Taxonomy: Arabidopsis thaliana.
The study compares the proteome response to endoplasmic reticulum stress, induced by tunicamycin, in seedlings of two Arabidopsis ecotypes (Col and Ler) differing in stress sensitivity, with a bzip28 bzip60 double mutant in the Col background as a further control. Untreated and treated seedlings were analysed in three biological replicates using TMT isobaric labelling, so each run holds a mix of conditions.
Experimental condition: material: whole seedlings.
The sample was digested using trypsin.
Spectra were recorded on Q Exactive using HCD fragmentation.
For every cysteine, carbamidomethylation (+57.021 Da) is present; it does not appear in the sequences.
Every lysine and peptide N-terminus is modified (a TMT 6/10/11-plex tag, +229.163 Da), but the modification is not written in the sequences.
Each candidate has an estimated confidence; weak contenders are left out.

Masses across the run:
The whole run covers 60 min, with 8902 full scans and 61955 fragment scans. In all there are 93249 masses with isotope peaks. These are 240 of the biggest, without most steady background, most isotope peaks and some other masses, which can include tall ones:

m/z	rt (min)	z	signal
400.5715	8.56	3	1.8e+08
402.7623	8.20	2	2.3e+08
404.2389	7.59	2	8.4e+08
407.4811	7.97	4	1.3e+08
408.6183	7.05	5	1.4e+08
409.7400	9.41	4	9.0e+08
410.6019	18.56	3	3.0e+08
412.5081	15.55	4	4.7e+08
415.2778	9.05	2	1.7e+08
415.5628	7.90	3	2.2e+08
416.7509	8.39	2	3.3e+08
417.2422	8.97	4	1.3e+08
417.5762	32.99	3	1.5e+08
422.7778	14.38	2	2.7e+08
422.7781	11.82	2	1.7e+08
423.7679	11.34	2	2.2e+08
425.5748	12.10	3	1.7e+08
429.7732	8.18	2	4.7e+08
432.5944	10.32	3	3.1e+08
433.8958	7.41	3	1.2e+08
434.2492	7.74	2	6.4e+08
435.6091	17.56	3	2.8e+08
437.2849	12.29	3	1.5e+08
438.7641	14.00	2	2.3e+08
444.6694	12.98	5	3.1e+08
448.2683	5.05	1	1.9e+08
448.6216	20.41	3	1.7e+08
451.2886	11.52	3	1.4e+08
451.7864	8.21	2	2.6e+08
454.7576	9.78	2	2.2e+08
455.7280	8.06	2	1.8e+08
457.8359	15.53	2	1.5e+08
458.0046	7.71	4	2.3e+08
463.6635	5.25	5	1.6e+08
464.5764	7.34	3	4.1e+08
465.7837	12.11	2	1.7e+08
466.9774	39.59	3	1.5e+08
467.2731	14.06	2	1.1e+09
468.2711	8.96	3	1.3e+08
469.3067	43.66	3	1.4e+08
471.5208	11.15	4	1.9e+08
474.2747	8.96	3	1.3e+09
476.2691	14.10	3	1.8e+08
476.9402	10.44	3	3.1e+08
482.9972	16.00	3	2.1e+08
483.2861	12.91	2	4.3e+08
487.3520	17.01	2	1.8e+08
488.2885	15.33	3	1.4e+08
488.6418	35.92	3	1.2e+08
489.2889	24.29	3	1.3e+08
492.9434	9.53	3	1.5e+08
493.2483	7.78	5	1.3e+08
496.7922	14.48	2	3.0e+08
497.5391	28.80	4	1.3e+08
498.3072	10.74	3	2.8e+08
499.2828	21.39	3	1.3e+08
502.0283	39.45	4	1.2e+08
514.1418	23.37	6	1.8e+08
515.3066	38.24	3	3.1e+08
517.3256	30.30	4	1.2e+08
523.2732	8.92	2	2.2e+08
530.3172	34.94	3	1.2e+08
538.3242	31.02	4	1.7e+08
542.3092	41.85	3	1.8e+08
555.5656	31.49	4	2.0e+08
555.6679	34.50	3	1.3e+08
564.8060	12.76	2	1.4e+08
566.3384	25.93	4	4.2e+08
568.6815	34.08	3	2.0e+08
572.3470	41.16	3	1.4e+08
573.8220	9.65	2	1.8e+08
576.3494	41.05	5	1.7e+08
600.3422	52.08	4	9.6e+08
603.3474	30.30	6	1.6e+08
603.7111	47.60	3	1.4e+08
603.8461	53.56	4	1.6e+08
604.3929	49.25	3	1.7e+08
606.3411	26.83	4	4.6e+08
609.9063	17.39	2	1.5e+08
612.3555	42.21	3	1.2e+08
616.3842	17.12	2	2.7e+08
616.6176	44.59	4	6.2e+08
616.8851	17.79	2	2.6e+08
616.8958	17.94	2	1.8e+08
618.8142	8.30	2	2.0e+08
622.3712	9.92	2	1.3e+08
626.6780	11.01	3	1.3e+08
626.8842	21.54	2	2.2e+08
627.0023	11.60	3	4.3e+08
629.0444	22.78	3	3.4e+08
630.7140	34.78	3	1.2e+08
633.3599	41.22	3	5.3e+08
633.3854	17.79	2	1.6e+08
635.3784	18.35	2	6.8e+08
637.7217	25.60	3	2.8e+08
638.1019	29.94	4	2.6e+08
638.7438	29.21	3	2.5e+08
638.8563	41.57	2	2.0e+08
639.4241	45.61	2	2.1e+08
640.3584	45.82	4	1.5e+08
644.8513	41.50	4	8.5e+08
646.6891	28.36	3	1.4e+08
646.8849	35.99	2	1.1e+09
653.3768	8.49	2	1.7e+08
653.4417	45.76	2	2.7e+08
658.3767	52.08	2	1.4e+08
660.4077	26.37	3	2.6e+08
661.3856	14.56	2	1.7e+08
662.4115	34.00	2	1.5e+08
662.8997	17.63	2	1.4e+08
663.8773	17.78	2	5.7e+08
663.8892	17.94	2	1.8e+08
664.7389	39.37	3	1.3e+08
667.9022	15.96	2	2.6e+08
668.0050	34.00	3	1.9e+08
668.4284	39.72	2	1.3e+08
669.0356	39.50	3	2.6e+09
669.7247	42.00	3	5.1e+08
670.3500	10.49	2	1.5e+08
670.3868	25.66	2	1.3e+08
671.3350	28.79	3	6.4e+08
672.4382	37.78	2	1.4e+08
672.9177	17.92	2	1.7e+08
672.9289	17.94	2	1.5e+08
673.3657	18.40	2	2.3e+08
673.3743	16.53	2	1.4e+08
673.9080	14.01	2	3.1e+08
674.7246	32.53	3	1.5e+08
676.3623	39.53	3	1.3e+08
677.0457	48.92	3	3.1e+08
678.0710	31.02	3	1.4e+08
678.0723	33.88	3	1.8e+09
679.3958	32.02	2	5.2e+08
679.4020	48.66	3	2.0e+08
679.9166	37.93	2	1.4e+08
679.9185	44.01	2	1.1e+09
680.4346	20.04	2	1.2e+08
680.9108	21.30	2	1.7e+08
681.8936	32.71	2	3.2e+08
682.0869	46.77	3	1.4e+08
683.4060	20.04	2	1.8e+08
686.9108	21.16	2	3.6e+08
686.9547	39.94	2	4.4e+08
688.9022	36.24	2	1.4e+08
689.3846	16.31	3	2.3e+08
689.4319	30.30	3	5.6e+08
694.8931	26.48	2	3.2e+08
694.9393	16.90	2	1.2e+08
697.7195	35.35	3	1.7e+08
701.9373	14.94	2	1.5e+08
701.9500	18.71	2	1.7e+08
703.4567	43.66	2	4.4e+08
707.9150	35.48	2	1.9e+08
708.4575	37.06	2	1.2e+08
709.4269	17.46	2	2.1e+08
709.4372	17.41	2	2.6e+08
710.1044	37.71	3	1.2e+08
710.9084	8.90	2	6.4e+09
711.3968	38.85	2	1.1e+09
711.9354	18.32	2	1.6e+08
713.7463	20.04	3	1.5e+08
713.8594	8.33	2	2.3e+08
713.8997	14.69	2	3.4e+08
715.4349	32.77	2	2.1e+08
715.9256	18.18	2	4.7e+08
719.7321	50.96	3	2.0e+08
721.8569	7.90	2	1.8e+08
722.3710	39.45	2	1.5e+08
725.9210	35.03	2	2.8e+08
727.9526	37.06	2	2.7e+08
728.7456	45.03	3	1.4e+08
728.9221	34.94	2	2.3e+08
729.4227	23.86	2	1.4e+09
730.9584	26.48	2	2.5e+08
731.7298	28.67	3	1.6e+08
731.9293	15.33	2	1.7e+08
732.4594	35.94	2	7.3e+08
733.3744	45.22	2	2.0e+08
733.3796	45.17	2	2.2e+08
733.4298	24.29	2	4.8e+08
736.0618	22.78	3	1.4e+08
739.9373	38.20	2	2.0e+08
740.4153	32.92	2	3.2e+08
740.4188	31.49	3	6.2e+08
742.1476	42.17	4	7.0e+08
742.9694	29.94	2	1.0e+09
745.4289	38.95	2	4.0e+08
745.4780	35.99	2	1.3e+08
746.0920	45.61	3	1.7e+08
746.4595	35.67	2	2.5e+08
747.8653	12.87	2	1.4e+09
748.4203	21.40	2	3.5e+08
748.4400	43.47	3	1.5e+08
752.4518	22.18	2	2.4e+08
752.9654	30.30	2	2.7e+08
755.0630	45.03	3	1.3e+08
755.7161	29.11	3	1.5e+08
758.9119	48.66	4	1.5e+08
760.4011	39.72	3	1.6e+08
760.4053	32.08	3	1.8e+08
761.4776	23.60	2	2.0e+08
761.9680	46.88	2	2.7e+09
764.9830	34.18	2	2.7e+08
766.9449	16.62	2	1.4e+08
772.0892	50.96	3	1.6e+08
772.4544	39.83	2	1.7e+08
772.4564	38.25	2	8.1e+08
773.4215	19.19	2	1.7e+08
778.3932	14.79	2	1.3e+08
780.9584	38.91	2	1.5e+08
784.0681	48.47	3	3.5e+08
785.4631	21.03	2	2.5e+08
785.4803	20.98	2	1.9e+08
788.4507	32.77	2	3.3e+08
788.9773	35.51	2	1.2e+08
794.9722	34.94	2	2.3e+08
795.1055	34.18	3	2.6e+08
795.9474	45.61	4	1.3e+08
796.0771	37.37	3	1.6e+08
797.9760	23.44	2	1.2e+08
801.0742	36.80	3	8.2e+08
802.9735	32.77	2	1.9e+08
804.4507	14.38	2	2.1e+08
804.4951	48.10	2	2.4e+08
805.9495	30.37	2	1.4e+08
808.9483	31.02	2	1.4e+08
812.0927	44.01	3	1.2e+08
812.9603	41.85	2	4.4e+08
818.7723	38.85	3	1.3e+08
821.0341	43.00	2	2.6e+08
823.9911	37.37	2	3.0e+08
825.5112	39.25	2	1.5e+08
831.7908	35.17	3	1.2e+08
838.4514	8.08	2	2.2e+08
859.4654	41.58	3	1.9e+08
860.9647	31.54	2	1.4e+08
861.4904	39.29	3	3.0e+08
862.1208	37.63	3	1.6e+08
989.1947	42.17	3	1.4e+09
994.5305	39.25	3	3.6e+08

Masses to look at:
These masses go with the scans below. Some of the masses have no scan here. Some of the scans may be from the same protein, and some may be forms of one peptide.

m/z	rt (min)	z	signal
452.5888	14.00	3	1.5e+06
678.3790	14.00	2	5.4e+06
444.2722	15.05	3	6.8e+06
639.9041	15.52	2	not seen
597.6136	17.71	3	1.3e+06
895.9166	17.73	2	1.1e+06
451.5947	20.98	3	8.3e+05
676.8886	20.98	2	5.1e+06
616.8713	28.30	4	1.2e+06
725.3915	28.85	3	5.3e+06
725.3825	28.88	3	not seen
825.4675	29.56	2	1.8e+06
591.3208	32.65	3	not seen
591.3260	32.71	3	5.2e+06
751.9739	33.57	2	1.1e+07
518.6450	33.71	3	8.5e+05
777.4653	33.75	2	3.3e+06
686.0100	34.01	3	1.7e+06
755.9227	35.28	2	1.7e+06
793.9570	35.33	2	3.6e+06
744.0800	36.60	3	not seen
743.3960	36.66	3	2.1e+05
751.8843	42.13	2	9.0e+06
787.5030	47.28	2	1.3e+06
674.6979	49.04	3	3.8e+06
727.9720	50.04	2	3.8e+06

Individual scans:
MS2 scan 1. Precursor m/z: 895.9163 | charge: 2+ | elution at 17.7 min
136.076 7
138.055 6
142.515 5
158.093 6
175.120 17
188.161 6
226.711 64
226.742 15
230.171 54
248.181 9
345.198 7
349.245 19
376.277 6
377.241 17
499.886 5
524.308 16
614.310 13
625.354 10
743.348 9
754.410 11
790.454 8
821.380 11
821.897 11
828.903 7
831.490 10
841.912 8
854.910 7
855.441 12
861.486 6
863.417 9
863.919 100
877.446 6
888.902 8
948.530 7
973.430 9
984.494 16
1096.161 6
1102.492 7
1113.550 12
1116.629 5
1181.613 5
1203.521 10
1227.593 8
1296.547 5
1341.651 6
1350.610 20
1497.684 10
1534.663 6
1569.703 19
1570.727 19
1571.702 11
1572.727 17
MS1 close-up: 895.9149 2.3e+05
Fragment ions: 863.919 [parent-CH4SO++], 230.171 [tag ion], 1350.610 [y11-CH4SO], 349.245 [a1], 175.120 [y1], 377.241 [b1], 524.308 [b2], 984.494 [b6], 614.310 [y5-CH4SO], 855.441 [b5], 1113.550 [b7], 754.410 [b4], 1203.521 [y10-CH4SO], 625.354 [b3], 743.348 [y6-CH4SO], 973.430 [y8-CH4SO], 1227.593 [b8], 1102.492 [y9-CH4SO], 1341.651 [b9], 158.093 [y1-NH3]
Sequence: FFTETEENNQM[Oxidation]R
Posterior probability: 90%
Source protein: Phytochrome-associated serine/threonine-protein phosphatase 1 (FYPP1, Q9SX52) (or a close relative)

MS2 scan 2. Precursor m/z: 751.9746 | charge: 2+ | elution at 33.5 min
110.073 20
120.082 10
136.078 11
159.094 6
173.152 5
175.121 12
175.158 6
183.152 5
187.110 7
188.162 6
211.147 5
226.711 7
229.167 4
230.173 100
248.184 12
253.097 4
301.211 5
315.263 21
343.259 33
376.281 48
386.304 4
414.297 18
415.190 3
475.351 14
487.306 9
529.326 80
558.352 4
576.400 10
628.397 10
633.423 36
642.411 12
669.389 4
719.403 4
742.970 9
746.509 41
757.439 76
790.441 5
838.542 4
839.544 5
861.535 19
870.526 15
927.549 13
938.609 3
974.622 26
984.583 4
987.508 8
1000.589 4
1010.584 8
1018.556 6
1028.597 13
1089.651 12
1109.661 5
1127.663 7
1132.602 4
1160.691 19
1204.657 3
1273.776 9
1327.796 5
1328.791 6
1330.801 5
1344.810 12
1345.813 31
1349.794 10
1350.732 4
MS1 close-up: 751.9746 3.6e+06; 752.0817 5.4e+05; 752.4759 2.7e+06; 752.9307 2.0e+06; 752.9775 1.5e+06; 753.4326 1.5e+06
Fragment ions: 230.173 [tag ion], 529.326 [b3], 757.439 [b5], 376.281 [y1], 746.509 [y5], 633.423 [y4], 343.259 [b1], 974.622 [y7], 315.263 [a1], 861.535 [y6], 1160.691 [y9], 414.297 [b2], 870.526 [b6], 475.351 [y2], 1028.597 [b8], 927.549 [b7], 642.411 [b4], 1089.651 [y8], 576.400 [y3], 742.970 [parent-H2O++], 1010.584 [b8-H2O], 1127.663 [b9], 1109.661 [b9-H2O], 386.304 [a2], 1000.589 [a8], 415.190 [int(ADID)]
Sequence: LADIDIGTVK
Posterior probability: 99%
Source protein: PnsB1 (AXX17_At1g16750, A0A178WIH5)

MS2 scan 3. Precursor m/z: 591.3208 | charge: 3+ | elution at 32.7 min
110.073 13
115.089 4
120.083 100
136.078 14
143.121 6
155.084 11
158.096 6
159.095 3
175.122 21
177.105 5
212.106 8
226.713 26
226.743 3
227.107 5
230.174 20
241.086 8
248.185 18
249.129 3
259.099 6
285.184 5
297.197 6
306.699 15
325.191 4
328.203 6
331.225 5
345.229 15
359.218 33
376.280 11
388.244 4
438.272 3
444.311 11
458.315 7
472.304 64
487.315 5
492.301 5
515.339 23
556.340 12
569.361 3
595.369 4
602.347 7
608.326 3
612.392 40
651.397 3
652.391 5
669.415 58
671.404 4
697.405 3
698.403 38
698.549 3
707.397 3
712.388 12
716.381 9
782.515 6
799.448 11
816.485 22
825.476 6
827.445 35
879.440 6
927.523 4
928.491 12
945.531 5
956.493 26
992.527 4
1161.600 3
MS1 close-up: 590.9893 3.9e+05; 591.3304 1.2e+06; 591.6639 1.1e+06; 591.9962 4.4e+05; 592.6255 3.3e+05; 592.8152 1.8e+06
Fragment ions: 120.083 [imm(F)], 472.304 [b2], 669.415 [y7], 612.392 [y6], 698.403 [b4], 827.445 [b5], 359.218 [b1], 956.493 [b6], 515.339 [y5], 816.485 [y8], 175.122 [y1], 230.174 [tag ion], 306.699 [y6++], 345.229 [y3], 928.491 [a6], 444.311 [a2], 799.448 [a5], 155.084 [int(GP)], 241.086 [int(EE-H2O)], 212.106 [int(GPG)], 458.315 [y4], 259.099 [int(EE)], 158.096 [y1-NH3], 328.203 [y3-NH3], 331.225 [a1], 652.391 [y7-NH3], 227.107 [int(PE)], 945.531 [y9], 325.191 [int(GPGI)], 927.523 [y9-H2O], 595.369 [y6-NH3], 569.361 [b3], 438.272 [int(PGIGI)]
Sequence: ELPEEEFGPGIGIR
Posterior probability: 90%
Source protein: Arabinosyltransferase XEG113 (XEG113, Q8VXZ5)

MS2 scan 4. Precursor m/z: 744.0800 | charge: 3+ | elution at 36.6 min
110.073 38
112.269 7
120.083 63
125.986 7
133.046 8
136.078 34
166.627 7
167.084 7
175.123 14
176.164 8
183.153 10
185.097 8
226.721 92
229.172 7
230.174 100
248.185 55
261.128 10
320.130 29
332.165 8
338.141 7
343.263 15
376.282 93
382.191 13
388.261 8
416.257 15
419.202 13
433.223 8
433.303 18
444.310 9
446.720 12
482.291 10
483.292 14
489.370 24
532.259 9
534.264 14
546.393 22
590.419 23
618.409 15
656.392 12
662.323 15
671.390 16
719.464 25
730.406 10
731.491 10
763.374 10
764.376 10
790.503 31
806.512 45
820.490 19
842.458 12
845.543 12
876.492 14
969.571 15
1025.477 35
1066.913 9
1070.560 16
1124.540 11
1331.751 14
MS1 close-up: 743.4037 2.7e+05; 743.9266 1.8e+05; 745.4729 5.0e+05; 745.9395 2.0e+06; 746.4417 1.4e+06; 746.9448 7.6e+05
Fragment ions: 230.174 [tag ion], 376.282 [y1], 120.083 [imm(F)], 1025.477 [b7], 790.503 [y5], 719.464 [y4], 489.370 [y2], 590.419 [y3], 662.323 [b4], 534.264 [b3], 1124.540 [b8], 764.376 [b5 M+1], 763.374 [b5], 133.046 [imm(C(cam))]
Sequence: SGCQTFDVNSLAETLK picked at isotope +2
Posterior probability: 85%
Not ruled out: anything else (15%)
Source protein: Tetratricopeptide repeat (TPR)-like superfamily protein (TPR8, F4JG03)

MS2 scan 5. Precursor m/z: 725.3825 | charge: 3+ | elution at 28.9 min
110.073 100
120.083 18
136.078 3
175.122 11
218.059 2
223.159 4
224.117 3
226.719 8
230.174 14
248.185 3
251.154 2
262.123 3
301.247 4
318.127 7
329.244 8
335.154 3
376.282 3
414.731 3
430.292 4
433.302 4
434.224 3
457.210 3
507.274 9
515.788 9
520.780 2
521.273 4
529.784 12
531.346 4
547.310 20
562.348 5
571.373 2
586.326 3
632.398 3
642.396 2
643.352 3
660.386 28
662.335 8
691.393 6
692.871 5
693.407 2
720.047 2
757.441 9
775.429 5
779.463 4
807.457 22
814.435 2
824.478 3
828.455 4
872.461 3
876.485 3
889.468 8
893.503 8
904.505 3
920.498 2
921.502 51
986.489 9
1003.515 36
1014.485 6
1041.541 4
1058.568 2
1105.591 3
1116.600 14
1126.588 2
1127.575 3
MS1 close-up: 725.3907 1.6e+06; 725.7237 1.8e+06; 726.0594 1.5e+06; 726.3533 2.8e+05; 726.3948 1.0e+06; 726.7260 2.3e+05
Fragment ions: 110.073 [imm(H)], 921.502 [b6], 1003.515 [y8], 660.386 [b4], 807.457 [b5], 547.310 [y4], 120.083 [imm(F)], 1116.600 [y9], 230.174 [tag ion], 529.784 [b7++], 175.122 [y1], 986.489 [y8-NH3], 329.244 [b1], 889.468 [y7], 893.503 [a6], 662.335 [y5], 318.127 [y2-NH3], 775.429 [y6], 301.247 [a1], 531.346 [b3], 1041.541 [b7-NH3], 779.463 [a5], 223.159 [int(HI-CO)], 430.292 [b2], 521.273 [b7-NH3++], 632.398 [a4], 335.154 [y2], 643.352 [b9++], 434.224 [y3], 457.210 [int(NNLD)], 262.123 [int(FN)], 586.326 [b8++], 520.780 [b7-H2O++], 814.435 [b12++], 1058.568 [b7], 251.154 [int(HI)], 920.498 [b14++]
Sequence: VTTEFNHINNLDLVCR
Posterior probability: 99%
Source protein: Phytochrome-associated serine/threonine-protein phosphatase 1 (FYPP1, Q9SX52)

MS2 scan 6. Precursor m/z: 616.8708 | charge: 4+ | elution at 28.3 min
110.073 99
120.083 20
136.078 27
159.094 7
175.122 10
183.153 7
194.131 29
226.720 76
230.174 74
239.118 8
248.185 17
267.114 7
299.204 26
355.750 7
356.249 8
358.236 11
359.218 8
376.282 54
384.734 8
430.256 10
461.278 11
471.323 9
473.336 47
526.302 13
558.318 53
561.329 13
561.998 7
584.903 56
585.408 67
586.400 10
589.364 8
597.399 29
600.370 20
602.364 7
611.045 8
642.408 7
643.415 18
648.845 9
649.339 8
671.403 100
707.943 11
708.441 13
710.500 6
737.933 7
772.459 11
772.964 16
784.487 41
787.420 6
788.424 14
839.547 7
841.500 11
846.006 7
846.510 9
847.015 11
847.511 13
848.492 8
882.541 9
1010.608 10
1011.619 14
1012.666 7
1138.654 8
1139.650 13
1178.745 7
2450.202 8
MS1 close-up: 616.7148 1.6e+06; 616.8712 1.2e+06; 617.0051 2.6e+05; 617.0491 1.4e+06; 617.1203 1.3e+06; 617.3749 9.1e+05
Fragment ions: 671.403 [b4], 110.073 [imm(H)], 230.174 [tag ion], 585.408 [y6++ M+1], 584.903 [y6++], 376.282 [y1], 558.318 [b3], 473.336 [y2], 784.487 [b5], 643.415 [a4], 772.964 [y9++ M+1], 708.441 [y8++ M+1], 772.459 [y9++], 461.278 [b6++], 707.943 [y8++], 430.256 [b2], 471.323 [y4-NH3++], 239.118 [int(HE-CO)], 359.218 [b1], 267.114 [int(HE)]
Sequence: EAQLLHEMDPLQKPK
Posterior probability: 99%
Source protein: Phenylalanine ammonia-lyase 4 (PAL4, Q9SS45)

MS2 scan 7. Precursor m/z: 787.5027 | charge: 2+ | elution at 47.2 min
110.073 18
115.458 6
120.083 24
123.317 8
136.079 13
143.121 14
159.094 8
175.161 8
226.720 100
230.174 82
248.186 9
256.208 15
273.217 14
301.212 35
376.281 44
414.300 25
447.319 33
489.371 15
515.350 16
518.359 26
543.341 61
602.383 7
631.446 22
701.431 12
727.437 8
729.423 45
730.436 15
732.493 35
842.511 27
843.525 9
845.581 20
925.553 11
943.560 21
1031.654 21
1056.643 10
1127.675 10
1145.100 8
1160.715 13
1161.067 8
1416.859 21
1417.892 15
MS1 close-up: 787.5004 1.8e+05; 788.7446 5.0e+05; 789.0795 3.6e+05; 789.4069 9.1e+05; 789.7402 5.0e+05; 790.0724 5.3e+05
Fragment ions: 230.174 [tag ion], 543.341 [b3], 729.423 [b4], 376.281 [y1], 732.493 [y5], 301.212 [b1], 447.319 [y2], 842.511 [b5], 518.359 [y3], 414.300 [b2], 631.446 [y4], 1031.654 [y7], 943.560 [b6], 845.581 [y6], 515.350 [a3], 730.436 [b4 M+1], 273.217 [a1], 1160.715 [y8], 701.431 [a4], 925.553 [b6-H2O], 1127.675 [b8], 1056.643 [b7], 843.525 [b5 M+1], 159.094 [imm(W)]
Sequence: ALEWLTLAAK
Posterior probability: 99%
Source protein: hypothetical protein (AT9943_LOCUS1575, A0A7G2DU49)

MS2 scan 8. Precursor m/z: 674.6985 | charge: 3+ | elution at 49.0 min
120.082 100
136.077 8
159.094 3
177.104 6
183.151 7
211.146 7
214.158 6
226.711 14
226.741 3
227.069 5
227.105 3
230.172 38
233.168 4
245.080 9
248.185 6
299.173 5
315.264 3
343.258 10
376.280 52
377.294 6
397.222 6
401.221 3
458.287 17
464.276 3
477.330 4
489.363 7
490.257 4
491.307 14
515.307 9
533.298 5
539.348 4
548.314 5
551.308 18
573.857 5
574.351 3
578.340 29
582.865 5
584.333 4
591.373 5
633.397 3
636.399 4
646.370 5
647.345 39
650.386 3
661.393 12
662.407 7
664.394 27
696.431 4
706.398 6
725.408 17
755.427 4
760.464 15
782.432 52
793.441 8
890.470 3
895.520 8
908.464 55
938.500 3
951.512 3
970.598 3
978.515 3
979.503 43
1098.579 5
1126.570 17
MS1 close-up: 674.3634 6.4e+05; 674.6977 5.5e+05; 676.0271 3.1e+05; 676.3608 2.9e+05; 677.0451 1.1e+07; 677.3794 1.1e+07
Fragment ions: 120.082 [imm(F)], 908.464 [b6], 376.280 [y1], 782.432 [y5], 979.503 [b7], 230.172 [tag ion], 578.340 [y3], 664.394 [b4], 551.308 [b3], 725.408 [y4], 1126.570 [b8], 491.307 [y2], 245.080 [int(ED)], 793.441 [b5], 895.520 [y6], 227.069 [int(ED-H2O)], 1098.579 [a8], 548.314 [y8-H2O++], 533.298 [b3-H2O], 636.399 [a4], 464.276 [b2], 951.512 [a7]
Sequence: FSSIEDAFIGFSDK picked at isotope +1
Posterior probability: 99%
Source protein: Arabinosyltransferase XEG113 (XEG113, Q8VXZ5)

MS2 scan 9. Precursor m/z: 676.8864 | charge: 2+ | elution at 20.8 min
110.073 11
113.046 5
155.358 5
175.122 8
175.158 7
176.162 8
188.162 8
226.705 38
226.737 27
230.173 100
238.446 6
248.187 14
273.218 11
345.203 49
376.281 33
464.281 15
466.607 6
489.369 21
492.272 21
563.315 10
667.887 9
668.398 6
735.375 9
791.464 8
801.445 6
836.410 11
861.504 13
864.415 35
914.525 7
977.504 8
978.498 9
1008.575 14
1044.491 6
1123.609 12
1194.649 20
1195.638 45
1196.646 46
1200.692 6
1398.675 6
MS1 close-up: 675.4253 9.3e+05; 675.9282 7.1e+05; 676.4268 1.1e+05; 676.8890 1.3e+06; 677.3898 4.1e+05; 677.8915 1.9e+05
Fragment ions: 230.173 [tag ion], 345.203 [b1], 864.415 [b6], 376.281 [y1], 492.272 [b2], 489.369 [y2], 464.281 [a2], 1008.575 [y7], 861.504 [y6], 836.410 [a6], 563.315 [b3], 735.375 [b5], 667.887 [parent-H2O++], 978.498 [b7 M+1], 977.504 [b7], 668.398 [parent-H2O++ M+1]
Sequence: DFADGELK
Posterior probability: 95%
Source protein: Ran-binding protein 1 homolog a (RANBP1A, Q9LMK7)

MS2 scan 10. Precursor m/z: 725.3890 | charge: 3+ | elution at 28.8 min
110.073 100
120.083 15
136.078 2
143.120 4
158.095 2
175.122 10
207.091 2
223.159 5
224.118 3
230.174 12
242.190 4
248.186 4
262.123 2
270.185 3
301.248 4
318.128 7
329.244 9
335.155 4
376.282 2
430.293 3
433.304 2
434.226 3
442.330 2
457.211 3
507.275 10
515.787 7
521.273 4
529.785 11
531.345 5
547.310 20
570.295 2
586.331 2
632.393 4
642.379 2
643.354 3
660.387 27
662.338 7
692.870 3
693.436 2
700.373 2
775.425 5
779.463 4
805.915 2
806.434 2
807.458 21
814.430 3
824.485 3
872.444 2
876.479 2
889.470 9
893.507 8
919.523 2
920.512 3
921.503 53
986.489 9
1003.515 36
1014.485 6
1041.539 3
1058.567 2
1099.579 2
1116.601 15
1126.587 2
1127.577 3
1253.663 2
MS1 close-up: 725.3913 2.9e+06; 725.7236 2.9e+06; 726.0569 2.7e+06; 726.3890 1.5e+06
Same precursor as scan 5 and at about the same time. Shared peaks include scan 5's y2, y3, y4, y5, y6, y7, y8 and y9.
Fragment ions: 110.073 [imm(H)], 921.503 [b6], 1003.515 [y8], 660.387 [b4], 807.458 [b5], 547.310 [y4], 1116.601 [y9], 120.083 [imm(F)], 230.174 [tag ion], 529.785 [b7++], 175.122 [y1], 329.244 [b1], 889.470 [y7], 986.489 [y8-NH3], 893.507 [a6], 662.338 [y5], 318.128 [y2-NH3], 775.425 [y6], 531.345 [b3], 521.273 [b7-NH3++], 779.463 [a5], 632.393 [a4], 301.248 [a1], 335.155 [y2], 430.293 [b2], 814.430 [b12++], 920.512 [b14++], 457.211 [int(NNLD)], 1041.539 [b7-NH3], 643.354 [b9++], 434.226 [y3], 1058.567 [b7], 1099.579 [y9-NH3], 872.444 [y7-NH3], 1253.663 [y10], 805.915 [b12-NH3++], 586.331 [b8++], 262.123 [int(FN)], 158.095 [y1-NH3], 700.373 [b10++], 642.379 [b4-H2O]
Sequence: VTTEFNHINNLDLVCR
Posterior probability: 99%
Source protein: Phytochrome-associated serine/threonine-protein phosphatase 1 (FYPP1, Q9SX52)

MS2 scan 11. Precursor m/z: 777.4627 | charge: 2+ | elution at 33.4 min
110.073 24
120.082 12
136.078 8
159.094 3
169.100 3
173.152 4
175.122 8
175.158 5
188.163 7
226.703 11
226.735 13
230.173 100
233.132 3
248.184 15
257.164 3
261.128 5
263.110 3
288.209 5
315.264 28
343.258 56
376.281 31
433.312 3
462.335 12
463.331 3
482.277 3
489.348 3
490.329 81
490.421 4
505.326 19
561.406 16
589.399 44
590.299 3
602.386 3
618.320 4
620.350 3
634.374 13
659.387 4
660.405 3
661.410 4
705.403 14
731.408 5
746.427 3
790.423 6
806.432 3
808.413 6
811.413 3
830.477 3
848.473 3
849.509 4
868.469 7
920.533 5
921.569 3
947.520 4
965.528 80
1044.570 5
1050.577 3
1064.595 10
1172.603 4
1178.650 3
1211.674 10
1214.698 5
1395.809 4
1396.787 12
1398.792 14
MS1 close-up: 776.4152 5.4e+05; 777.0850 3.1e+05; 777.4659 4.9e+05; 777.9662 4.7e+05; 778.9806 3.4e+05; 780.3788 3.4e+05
Fragment ions: 230.173 [tag ion], 490.329 [b2], 965.528 [y6], 343.258 [b1], 589.399 [b3], 376.281 [y1], 315.264 [a1], 505.326 [y2], 561.406 [a3], 705.403 [y4], 634.374 [y3], 120.082 [imm(F)], 462.335 [a2], 1211.674 [y8], 1064.595 [y7], 136.078 [imm(Y)], 868.469 [y5], 261.128 [int(PY)], 947.520 [y6-H2O], 849.509 [b5], 233.132 [int(PY-CO)], 1178.650 [b8], 463.331 [a2 M+1]
Sequence: LFVPYAEEK
Posterior probability: 99%
Source protein: PnsB1 (AXX17_At1g16750, A0A178WIH5)

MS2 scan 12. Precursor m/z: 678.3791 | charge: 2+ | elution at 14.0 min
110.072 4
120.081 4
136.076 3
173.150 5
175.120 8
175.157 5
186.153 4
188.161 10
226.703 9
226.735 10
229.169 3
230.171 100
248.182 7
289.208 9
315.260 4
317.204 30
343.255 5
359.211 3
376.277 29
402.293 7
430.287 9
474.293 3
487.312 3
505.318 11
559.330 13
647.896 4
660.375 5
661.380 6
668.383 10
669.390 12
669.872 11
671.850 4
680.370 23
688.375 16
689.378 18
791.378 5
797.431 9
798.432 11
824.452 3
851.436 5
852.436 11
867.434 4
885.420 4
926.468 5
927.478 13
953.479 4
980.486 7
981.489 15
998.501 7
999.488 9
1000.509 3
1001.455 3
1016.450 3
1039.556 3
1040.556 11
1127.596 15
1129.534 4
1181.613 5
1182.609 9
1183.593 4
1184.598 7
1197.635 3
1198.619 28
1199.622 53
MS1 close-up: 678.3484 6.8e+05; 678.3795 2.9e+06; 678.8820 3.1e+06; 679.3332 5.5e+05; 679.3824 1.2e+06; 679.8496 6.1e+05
Fragment ions: 230.171 [tag ion], 317.204 [b1], 376.277 [y1], 688.375 [b4], 559.330 [b3], 669.872 [parent-NH3++], 505.318 [y2], 668.383 [y3], 430.287 [b2], 289.208 [a1], 797.431 [y4], 980.486 [b6], 402.293 [a2], 660.375 [a4], 851.436 [b5], 926.468 [y5], 1039.556 [y6], 136.076 [imm(Y)], 487.312 [y2-H2O]
Sequence: SIEEYEK
Posterior probability: 90%
Source protein: 4-hydroxyphenylpyruvate dioxygenase (HPD, P93836)

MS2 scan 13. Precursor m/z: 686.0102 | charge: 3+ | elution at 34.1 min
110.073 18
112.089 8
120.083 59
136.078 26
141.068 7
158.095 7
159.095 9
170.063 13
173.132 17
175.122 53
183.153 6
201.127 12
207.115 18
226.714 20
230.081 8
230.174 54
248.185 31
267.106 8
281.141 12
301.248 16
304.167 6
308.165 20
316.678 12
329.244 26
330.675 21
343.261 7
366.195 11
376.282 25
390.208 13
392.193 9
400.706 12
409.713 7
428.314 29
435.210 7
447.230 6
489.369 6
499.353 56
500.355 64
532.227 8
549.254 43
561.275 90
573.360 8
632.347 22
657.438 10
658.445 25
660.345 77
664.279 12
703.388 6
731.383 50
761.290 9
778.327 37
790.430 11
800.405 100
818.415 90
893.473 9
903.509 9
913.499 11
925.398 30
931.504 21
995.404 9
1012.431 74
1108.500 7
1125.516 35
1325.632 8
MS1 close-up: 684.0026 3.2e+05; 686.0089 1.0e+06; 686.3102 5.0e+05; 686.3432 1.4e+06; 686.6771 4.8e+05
Fragment ions: 800.405 [b6-H2O], 818.415 [b6], 561.275 [b3], 660.345 [b4], 1012.431 [y8], 120.083 [imm(F)], 230.174 [tag ion], 175.122 [y1], 731.383 [b5], 549.254 [y4], 778.327 [y6], 1125.516 [y9], 925.398 [y7], 632.347 [a4], 931.504 [b7], 173.132 [int(SI-CO)], 390.208 [b1], 664.279 [y5], 201.127 [int(SI)], 790.430 [a6], 913.499 [b7-H2O], 903.509 [a7], 995.404 [y8-NH3], 1325.632 [y11], 230.081 [int(ND)], 112.089 [imm(R-NH3)], 532.227 [y4-NH3], 1108.500 [y9-NH3], 158.095 [y1-NH3], 435.210 [y3], 703.388 [a5], 447.230 [b2], 304.167 [y2]
Sequence: CGNVASILSFNDNMER
Posterior probability: 99%
Source protein: Phytochrome-associated serine/threonine-protein phosphatase 1 (FYPP1, Q9SX52) (or a close relative)

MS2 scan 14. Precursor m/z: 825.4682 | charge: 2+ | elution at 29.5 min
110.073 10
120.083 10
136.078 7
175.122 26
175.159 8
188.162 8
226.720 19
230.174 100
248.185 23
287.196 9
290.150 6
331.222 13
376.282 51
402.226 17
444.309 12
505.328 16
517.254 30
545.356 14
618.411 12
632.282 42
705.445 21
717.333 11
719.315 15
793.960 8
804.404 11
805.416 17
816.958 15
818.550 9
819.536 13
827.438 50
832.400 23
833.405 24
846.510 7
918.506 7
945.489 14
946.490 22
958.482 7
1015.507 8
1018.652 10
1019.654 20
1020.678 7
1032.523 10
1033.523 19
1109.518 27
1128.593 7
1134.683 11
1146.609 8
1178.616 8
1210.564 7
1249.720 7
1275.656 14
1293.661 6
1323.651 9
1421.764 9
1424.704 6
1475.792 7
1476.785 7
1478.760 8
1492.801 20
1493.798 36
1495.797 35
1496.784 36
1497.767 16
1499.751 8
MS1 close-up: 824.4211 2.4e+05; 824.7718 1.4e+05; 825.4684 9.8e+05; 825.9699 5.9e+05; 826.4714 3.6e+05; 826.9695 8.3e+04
Fragment ions: 230.174 [tag ion], 376.282 [y1], 632.282 [b4], 517.254 [b3], 833.405 [b6 M+1], 832.400 [b6], 705.445 [y4], 402.226 [b2], 505.328 [y2], 816.958 [parent-NH3++], 719.315 [b5], 945.489 [b7], 618.411 [y3], 804.404 [a6], 1032.523 [b8], 1018.652 [y7], 287.196 [b1]
Sequence: GDDDSLLSLEK
Posterior probability: 99%
Source protein: PnsB1 (AXX17_At1g16750, A0A178WIH5)

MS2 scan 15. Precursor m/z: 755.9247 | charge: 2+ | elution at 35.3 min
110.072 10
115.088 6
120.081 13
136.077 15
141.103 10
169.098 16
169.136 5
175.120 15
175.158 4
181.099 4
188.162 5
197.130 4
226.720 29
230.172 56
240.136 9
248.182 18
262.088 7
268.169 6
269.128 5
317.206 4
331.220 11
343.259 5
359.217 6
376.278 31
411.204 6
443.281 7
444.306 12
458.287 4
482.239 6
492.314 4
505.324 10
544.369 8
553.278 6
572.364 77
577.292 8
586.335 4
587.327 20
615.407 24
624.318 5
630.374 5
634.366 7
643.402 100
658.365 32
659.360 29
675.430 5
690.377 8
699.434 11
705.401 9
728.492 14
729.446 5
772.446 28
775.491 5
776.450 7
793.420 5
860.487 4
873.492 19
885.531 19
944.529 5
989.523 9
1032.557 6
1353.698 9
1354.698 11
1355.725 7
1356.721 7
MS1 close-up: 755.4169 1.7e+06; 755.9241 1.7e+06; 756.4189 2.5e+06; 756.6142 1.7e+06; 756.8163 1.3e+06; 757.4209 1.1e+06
Fragment ions: 230.172 [tag ion], 175.120 [y1], 136.077 [imm(Y)], 989.523 [b7], 690.377 [b4], 577.292 [b3], 317.206 [b1], 860.487 [b6]
Sequence: SMELLGEIYAR
Posterior probability: 90%
Source protein: hypothetical protein (AT9943_LOCUS1575, A0A7G2DU49)
Likely co-fragmented peptide: NVTDLIM[Oxidation]NVGAGGGGGAPVAAAAPAAGGGAAAAPAAEEK/5 at m/z 756.21, with 376.278 [y1], 443.281 [b2], 505.324 [y2], 634.366 [y3], 659.360 [b4], 705.401 [y4], 772.446 [b5], 776.450 [y5], 873.492 [y6], 885.531 [b6], 944.529 [y7], 1032.557 [b7]

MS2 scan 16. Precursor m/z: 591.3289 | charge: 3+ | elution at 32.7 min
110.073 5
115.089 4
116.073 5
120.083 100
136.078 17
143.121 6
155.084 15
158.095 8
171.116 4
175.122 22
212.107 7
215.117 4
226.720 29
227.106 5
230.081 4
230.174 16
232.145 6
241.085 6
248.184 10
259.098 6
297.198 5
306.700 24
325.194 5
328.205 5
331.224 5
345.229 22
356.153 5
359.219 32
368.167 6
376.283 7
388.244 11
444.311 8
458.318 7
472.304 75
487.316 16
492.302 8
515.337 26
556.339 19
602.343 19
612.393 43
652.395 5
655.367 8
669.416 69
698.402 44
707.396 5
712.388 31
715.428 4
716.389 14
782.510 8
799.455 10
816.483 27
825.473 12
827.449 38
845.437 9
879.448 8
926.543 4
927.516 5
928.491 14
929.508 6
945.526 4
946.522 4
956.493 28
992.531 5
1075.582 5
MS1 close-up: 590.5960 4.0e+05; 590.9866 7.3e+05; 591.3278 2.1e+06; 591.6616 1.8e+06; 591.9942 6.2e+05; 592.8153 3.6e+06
The same precursor as scan 3 and at about the same time. The peaks in common include scan 3's y3, y4, y5, y6, y6++, y7, y8 and y9.
Fragment ions: 120.083 [imm(F)], 472.304 [b2], 669.416 [y7], 698.402 [b4], 612.393 [y6], 827.449 [b5], 359.219 [b1], 956.493 [b6], 816.483 [y8], 515.337 [y5], 306.700 [y6++], 175.122 [y1], 345.229 [y3], 230.174 [tag ion], 155.084 [int(GP)], 928.491 [a6], 799.455 [y8-NH3], 444.311 [a2], 158.095 [y1-NH3], 458.318 [y4], 212.107 [int(GPG)], 241.085 [int(EE-H2O)], 143.121 [int(GI-CO)], 929.508 [a6 M+1], 259.098 [int(EE)], 328.205 [y3-NH3], 356.153 [int(PEE)], 927.516 [y9-H2O], 325.194 [int(GPGI)], 227.106 [int(PE)], 331.224 [a1], 171.116 [int(GI)], 946.522 [y9 M+1], 945.526 [y9]
Sequence: ELPEEEFGPGIGIR
Posterior probability: 99%
Source protein: Arabinosyltransferase XEG113 (XEG113, Q8VXZ5)

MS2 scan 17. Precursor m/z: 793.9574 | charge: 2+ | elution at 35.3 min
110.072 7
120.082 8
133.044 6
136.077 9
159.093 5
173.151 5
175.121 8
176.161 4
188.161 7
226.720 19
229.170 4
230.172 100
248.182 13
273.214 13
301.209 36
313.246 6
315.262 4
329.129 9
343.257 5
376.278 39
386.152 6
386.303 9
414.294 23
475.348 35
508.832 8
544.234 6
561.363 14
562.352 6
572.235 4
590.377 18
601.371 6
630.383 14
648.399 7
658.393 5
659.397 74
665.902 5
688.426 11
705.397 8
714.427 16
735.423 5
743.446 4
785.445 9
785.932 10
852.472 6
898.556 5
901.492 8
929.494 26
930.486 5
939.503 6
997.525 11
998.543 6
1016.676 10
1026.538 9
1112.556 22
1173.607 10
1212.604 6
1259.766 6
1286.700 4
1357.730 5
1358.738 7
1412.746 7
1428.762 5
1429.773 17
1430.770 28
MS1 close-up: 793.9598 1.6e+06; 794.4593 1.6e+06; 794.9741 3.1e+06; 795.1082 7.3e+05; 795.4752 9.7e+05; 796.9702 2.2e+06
Fragment ions: 230.172 [tag ion], 376.278 [y1], 301.209 [b1], 475.348 [y2], 414.294 [b2], 1112.556 [b8], 590.377 [y3], 561.363 [b3], 630.383 [b4-H2O], 273.214 [a1], 997.525 [b7], 1173.607 [y8], 1026.538 [y7], 785.445 [parent-NH3++], 386.303 [a2], 120.082 [imm(F)], 705.397 [y4], 648.399 [b4], 852.472 [y5], 998.543 [b7 M+1], 939.503 [y6], 735.423 [b5], 1286.700 [y9]
Sequence: AIFSSFDDVK
Posterior probability: 99%
Source protein: Arabinosyltransferase XEG113 (XEG113, Q8VXZ5)

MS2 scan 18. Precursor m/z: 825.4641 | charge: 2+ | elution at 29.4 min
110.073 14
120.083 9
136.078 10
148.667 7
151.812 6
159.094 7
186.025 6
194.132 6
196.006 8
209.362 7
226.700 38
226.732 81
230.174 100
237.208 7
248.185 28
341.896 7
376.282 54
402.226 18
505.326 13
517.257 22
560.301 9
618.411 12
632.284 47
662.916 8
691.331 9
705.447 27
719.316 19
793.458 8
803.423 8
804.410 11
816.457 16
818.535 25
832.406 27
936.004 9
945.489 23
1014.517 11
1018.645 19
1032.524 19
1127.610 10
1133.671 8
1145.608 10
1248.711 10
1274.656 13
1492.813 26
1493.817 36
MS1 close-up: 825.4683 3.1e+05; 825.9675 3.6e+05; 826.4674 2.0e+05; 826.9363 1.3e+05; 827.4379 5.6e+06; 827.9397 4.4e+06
Same precursor as scan 14 and at about the same time. The peaks in common include scan 14's b6, b7, b8, y1, y2, y3, y4 and y7.
Fragment ions: 230.174 [tag ion], 376.282 [y1], 632.284 [b4], 832.406 [b6], 705.447 [y4], 818.535 [y5], 945.489 [b7], 517.257 [b3], 1032.524 [b8], 1018.645 [y7], 719.316 [b5], 402.226 [b2], 816.457 [parent-H2O++], 1274.656 [b10], 505.326 [y2], 618.411 [y3], 804.410 [a6], 1014.517 [b8-H2O], 1145.608 [b9], 1248.711 [y9], 1127.610 [b9-H2O], 691.331 [a5], 1133.671 [y8]
Sequence: GDDDSLLSLEK
Posterior probability: 99%
Source protein: PnsB1 (AXX17_At1g16750, A0A178WIH5)

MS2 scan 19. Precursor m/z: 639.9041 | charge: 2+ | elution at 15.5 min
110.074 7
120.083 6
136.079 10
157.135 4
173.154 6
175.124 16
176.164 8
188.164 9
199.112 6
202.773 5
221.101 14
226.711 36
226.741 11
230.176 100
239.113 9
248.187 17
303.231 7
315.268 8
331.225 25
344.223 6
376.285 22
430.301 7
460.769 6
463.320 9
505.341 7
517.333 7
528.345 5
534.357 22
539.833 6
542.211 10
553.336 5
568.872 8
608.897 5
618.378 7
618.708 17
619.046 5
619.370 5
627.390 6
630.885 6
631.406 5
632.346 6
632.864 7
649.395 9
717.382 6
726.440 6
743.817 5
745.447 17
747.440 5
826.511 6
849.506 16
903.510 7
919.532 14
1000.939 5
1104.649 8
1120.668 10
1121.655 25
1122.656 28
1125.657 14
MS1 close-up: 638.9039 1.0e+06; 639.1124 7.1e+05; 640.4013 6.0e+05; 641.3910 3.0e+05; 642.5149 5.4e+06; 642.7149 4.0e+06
Fragment ions: 230.176 [tag ion], 331.225 [b1], 376.285 [y1], 534.357 [y3], 745.447 [b5], 849.506 [y6], 649.395 [y4], 463.320 [y2], 303.231 [a1], 903.510 [b7], 517.333 [b3], 430.301 [b2], 630.885 [parent-H2O++]
Sequence: TVSLDASK
Posterior probability: 99%
Source protein: Dihydropyrimidine dehydrogenase (NADP(+)), chloroplastic (PYD1, Q9LVI9)

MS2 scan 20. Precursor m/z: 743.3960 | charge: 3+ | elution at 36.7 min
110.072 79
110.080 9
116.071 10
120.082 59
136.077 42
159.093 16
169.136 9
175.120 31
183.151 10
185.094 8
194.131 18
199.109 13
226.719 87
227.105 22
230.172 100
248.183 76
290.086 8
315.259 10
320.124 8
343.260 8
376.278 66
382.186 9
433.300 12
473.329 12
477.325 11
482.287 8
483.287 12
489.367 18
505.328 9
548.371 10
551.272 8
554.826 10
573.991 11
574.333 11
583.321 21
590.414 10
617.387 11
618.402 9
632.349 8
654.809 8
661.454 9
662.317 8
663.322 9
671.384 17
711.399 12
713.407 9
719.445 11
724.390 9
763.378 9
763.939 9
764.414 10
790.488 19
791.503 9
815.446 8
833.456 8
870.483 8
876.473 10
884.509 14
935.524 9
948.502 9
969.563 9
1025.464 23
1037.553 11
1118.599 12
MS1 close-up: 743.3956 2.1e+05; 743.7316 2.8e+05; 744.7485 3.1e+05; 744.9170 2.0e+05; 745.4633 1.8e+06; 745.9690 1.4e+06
Fragment ions: 230.172 [tag ion], 376.278 [y1], 120.082 [imm(F)], 1025.464 [b7], 790.488 [y5], 489.367 [y2], 719.445 [y4], 590.414 [y3], 763.378 [b5], 724.390 [y11-H2O++], 791.503 [y5 M+1], 662.317 [b4]
Sequence: SGCQTFDVNSLAETLK
Posterior probability: 95%
Source protein: Tetratricopeptide repeat (TPR)-like superfamily protein (TPR8, F4JG03)

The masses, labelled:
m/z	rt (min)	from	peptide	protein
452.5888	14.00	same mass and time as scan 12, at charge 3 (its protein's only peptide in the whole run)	SIEEYEK	HPD (rests on one peptide)
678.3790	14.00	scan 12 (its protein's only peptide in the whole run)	SIEEYEK	HPD (rests on one peptide)
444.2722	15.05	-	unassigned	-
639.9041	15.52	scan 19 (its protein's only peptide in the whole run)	TVSLDASK	PYD1 (rests on one peptide)
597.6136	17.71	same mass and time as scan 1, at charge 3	FFTETEENNQM[Oxidation]R	FYPP1 (or a close relative)
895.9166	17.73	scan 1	FFTETEENNQM[Oxidation]R	FYPP1 (or a close relative)
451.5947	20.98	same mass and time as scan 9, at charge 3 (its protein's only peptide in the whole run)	DFADGELK	RANBP1A (rests on one peptide)
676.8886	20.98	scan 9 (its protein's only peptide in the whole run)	DFADGELK	RANBP1A (rests on one peptide)
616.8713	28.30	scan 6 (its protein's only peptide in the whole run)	EAQLLHEMDPLQKPK	PAL4 (rests on one peptide)
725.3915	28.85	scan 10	VTTEFNHINNLDLVCR	FYPP1
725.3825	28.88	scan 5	VTTEFNHINNLDLVCR	FYPP1
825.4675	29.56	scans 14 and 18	GDDDSLLSLEK	PnsB1 (A0A178WIH5)
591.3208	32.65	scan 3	ELPEEEFGPGIGIR	XEG113
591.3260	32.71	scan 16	ELPEEEFGPGIGIR	XEG113
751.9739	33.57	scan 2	LADIDIGTVK	PnsB1 (A0A178WIH5)
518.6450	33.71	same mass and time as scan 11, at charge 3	LFVPYAEEK	PnsB1 (A0A178WIH5)
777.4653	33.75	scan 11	LFVPYAEEK	PnsB1 (A0A178WIH5)
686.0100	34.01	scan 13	CGNVASILSFNDNMER	FYPP1 (or a close relative)
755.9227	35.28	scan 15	SMELLGEIYAR	hypothetical protein (A0A7G2DU49)
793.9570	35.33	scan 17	AIFSSFDDVK	XEG113
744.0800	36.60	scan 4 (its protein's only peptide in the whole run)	SGCQTFDVNSLAETLK picked at isotope +2	TPR8 (rests on one peptide)
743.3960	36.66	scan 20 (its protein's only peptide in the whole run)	SGCQTFDVNSLAETLK	TPR8 (rests on one peptide)
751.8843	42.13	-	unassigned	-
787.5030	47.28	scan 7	ALEWLTLAAK	hypothetical protein (A0A7G2DU49)
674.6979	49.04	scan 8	FSSIEDAFIGFSDK picked at isotope +1	XEG113
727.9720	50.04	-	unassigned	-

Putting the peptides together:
- Scans 1, 5, 10 and 13: 3 peptides of Phytochrome-associated serine/threonine-protein phosphatase 1 (FYPP1, Q9SX52). These scans cover residues 217-232, 263-278 and 282-293 of its 303 residues. 2 of the peptides could also come from a close relative.
- Scans 2, 11, 14 and 18: 3 peptides of PnsB1 (AXX17_At1g16750, A0A178WIH5). These scans cover residues 323-333, 418-426 and 439-448 of its 461 residues.
- Scans 3, 8, 16 and 17: 3 peptides of Arabinosyltransferase XEG113 (XEG113, Q8VXZ5). These scans cover residues 494-507, 563-572 and 576-589 of its 644 residues.
- Scans 7 and 15: 2 peptides of hypothetical protein (AT9943_LOCUS1575, A0A7G2DU49). These scans cover residues 542-552 and 563-572 of its 1124 residues.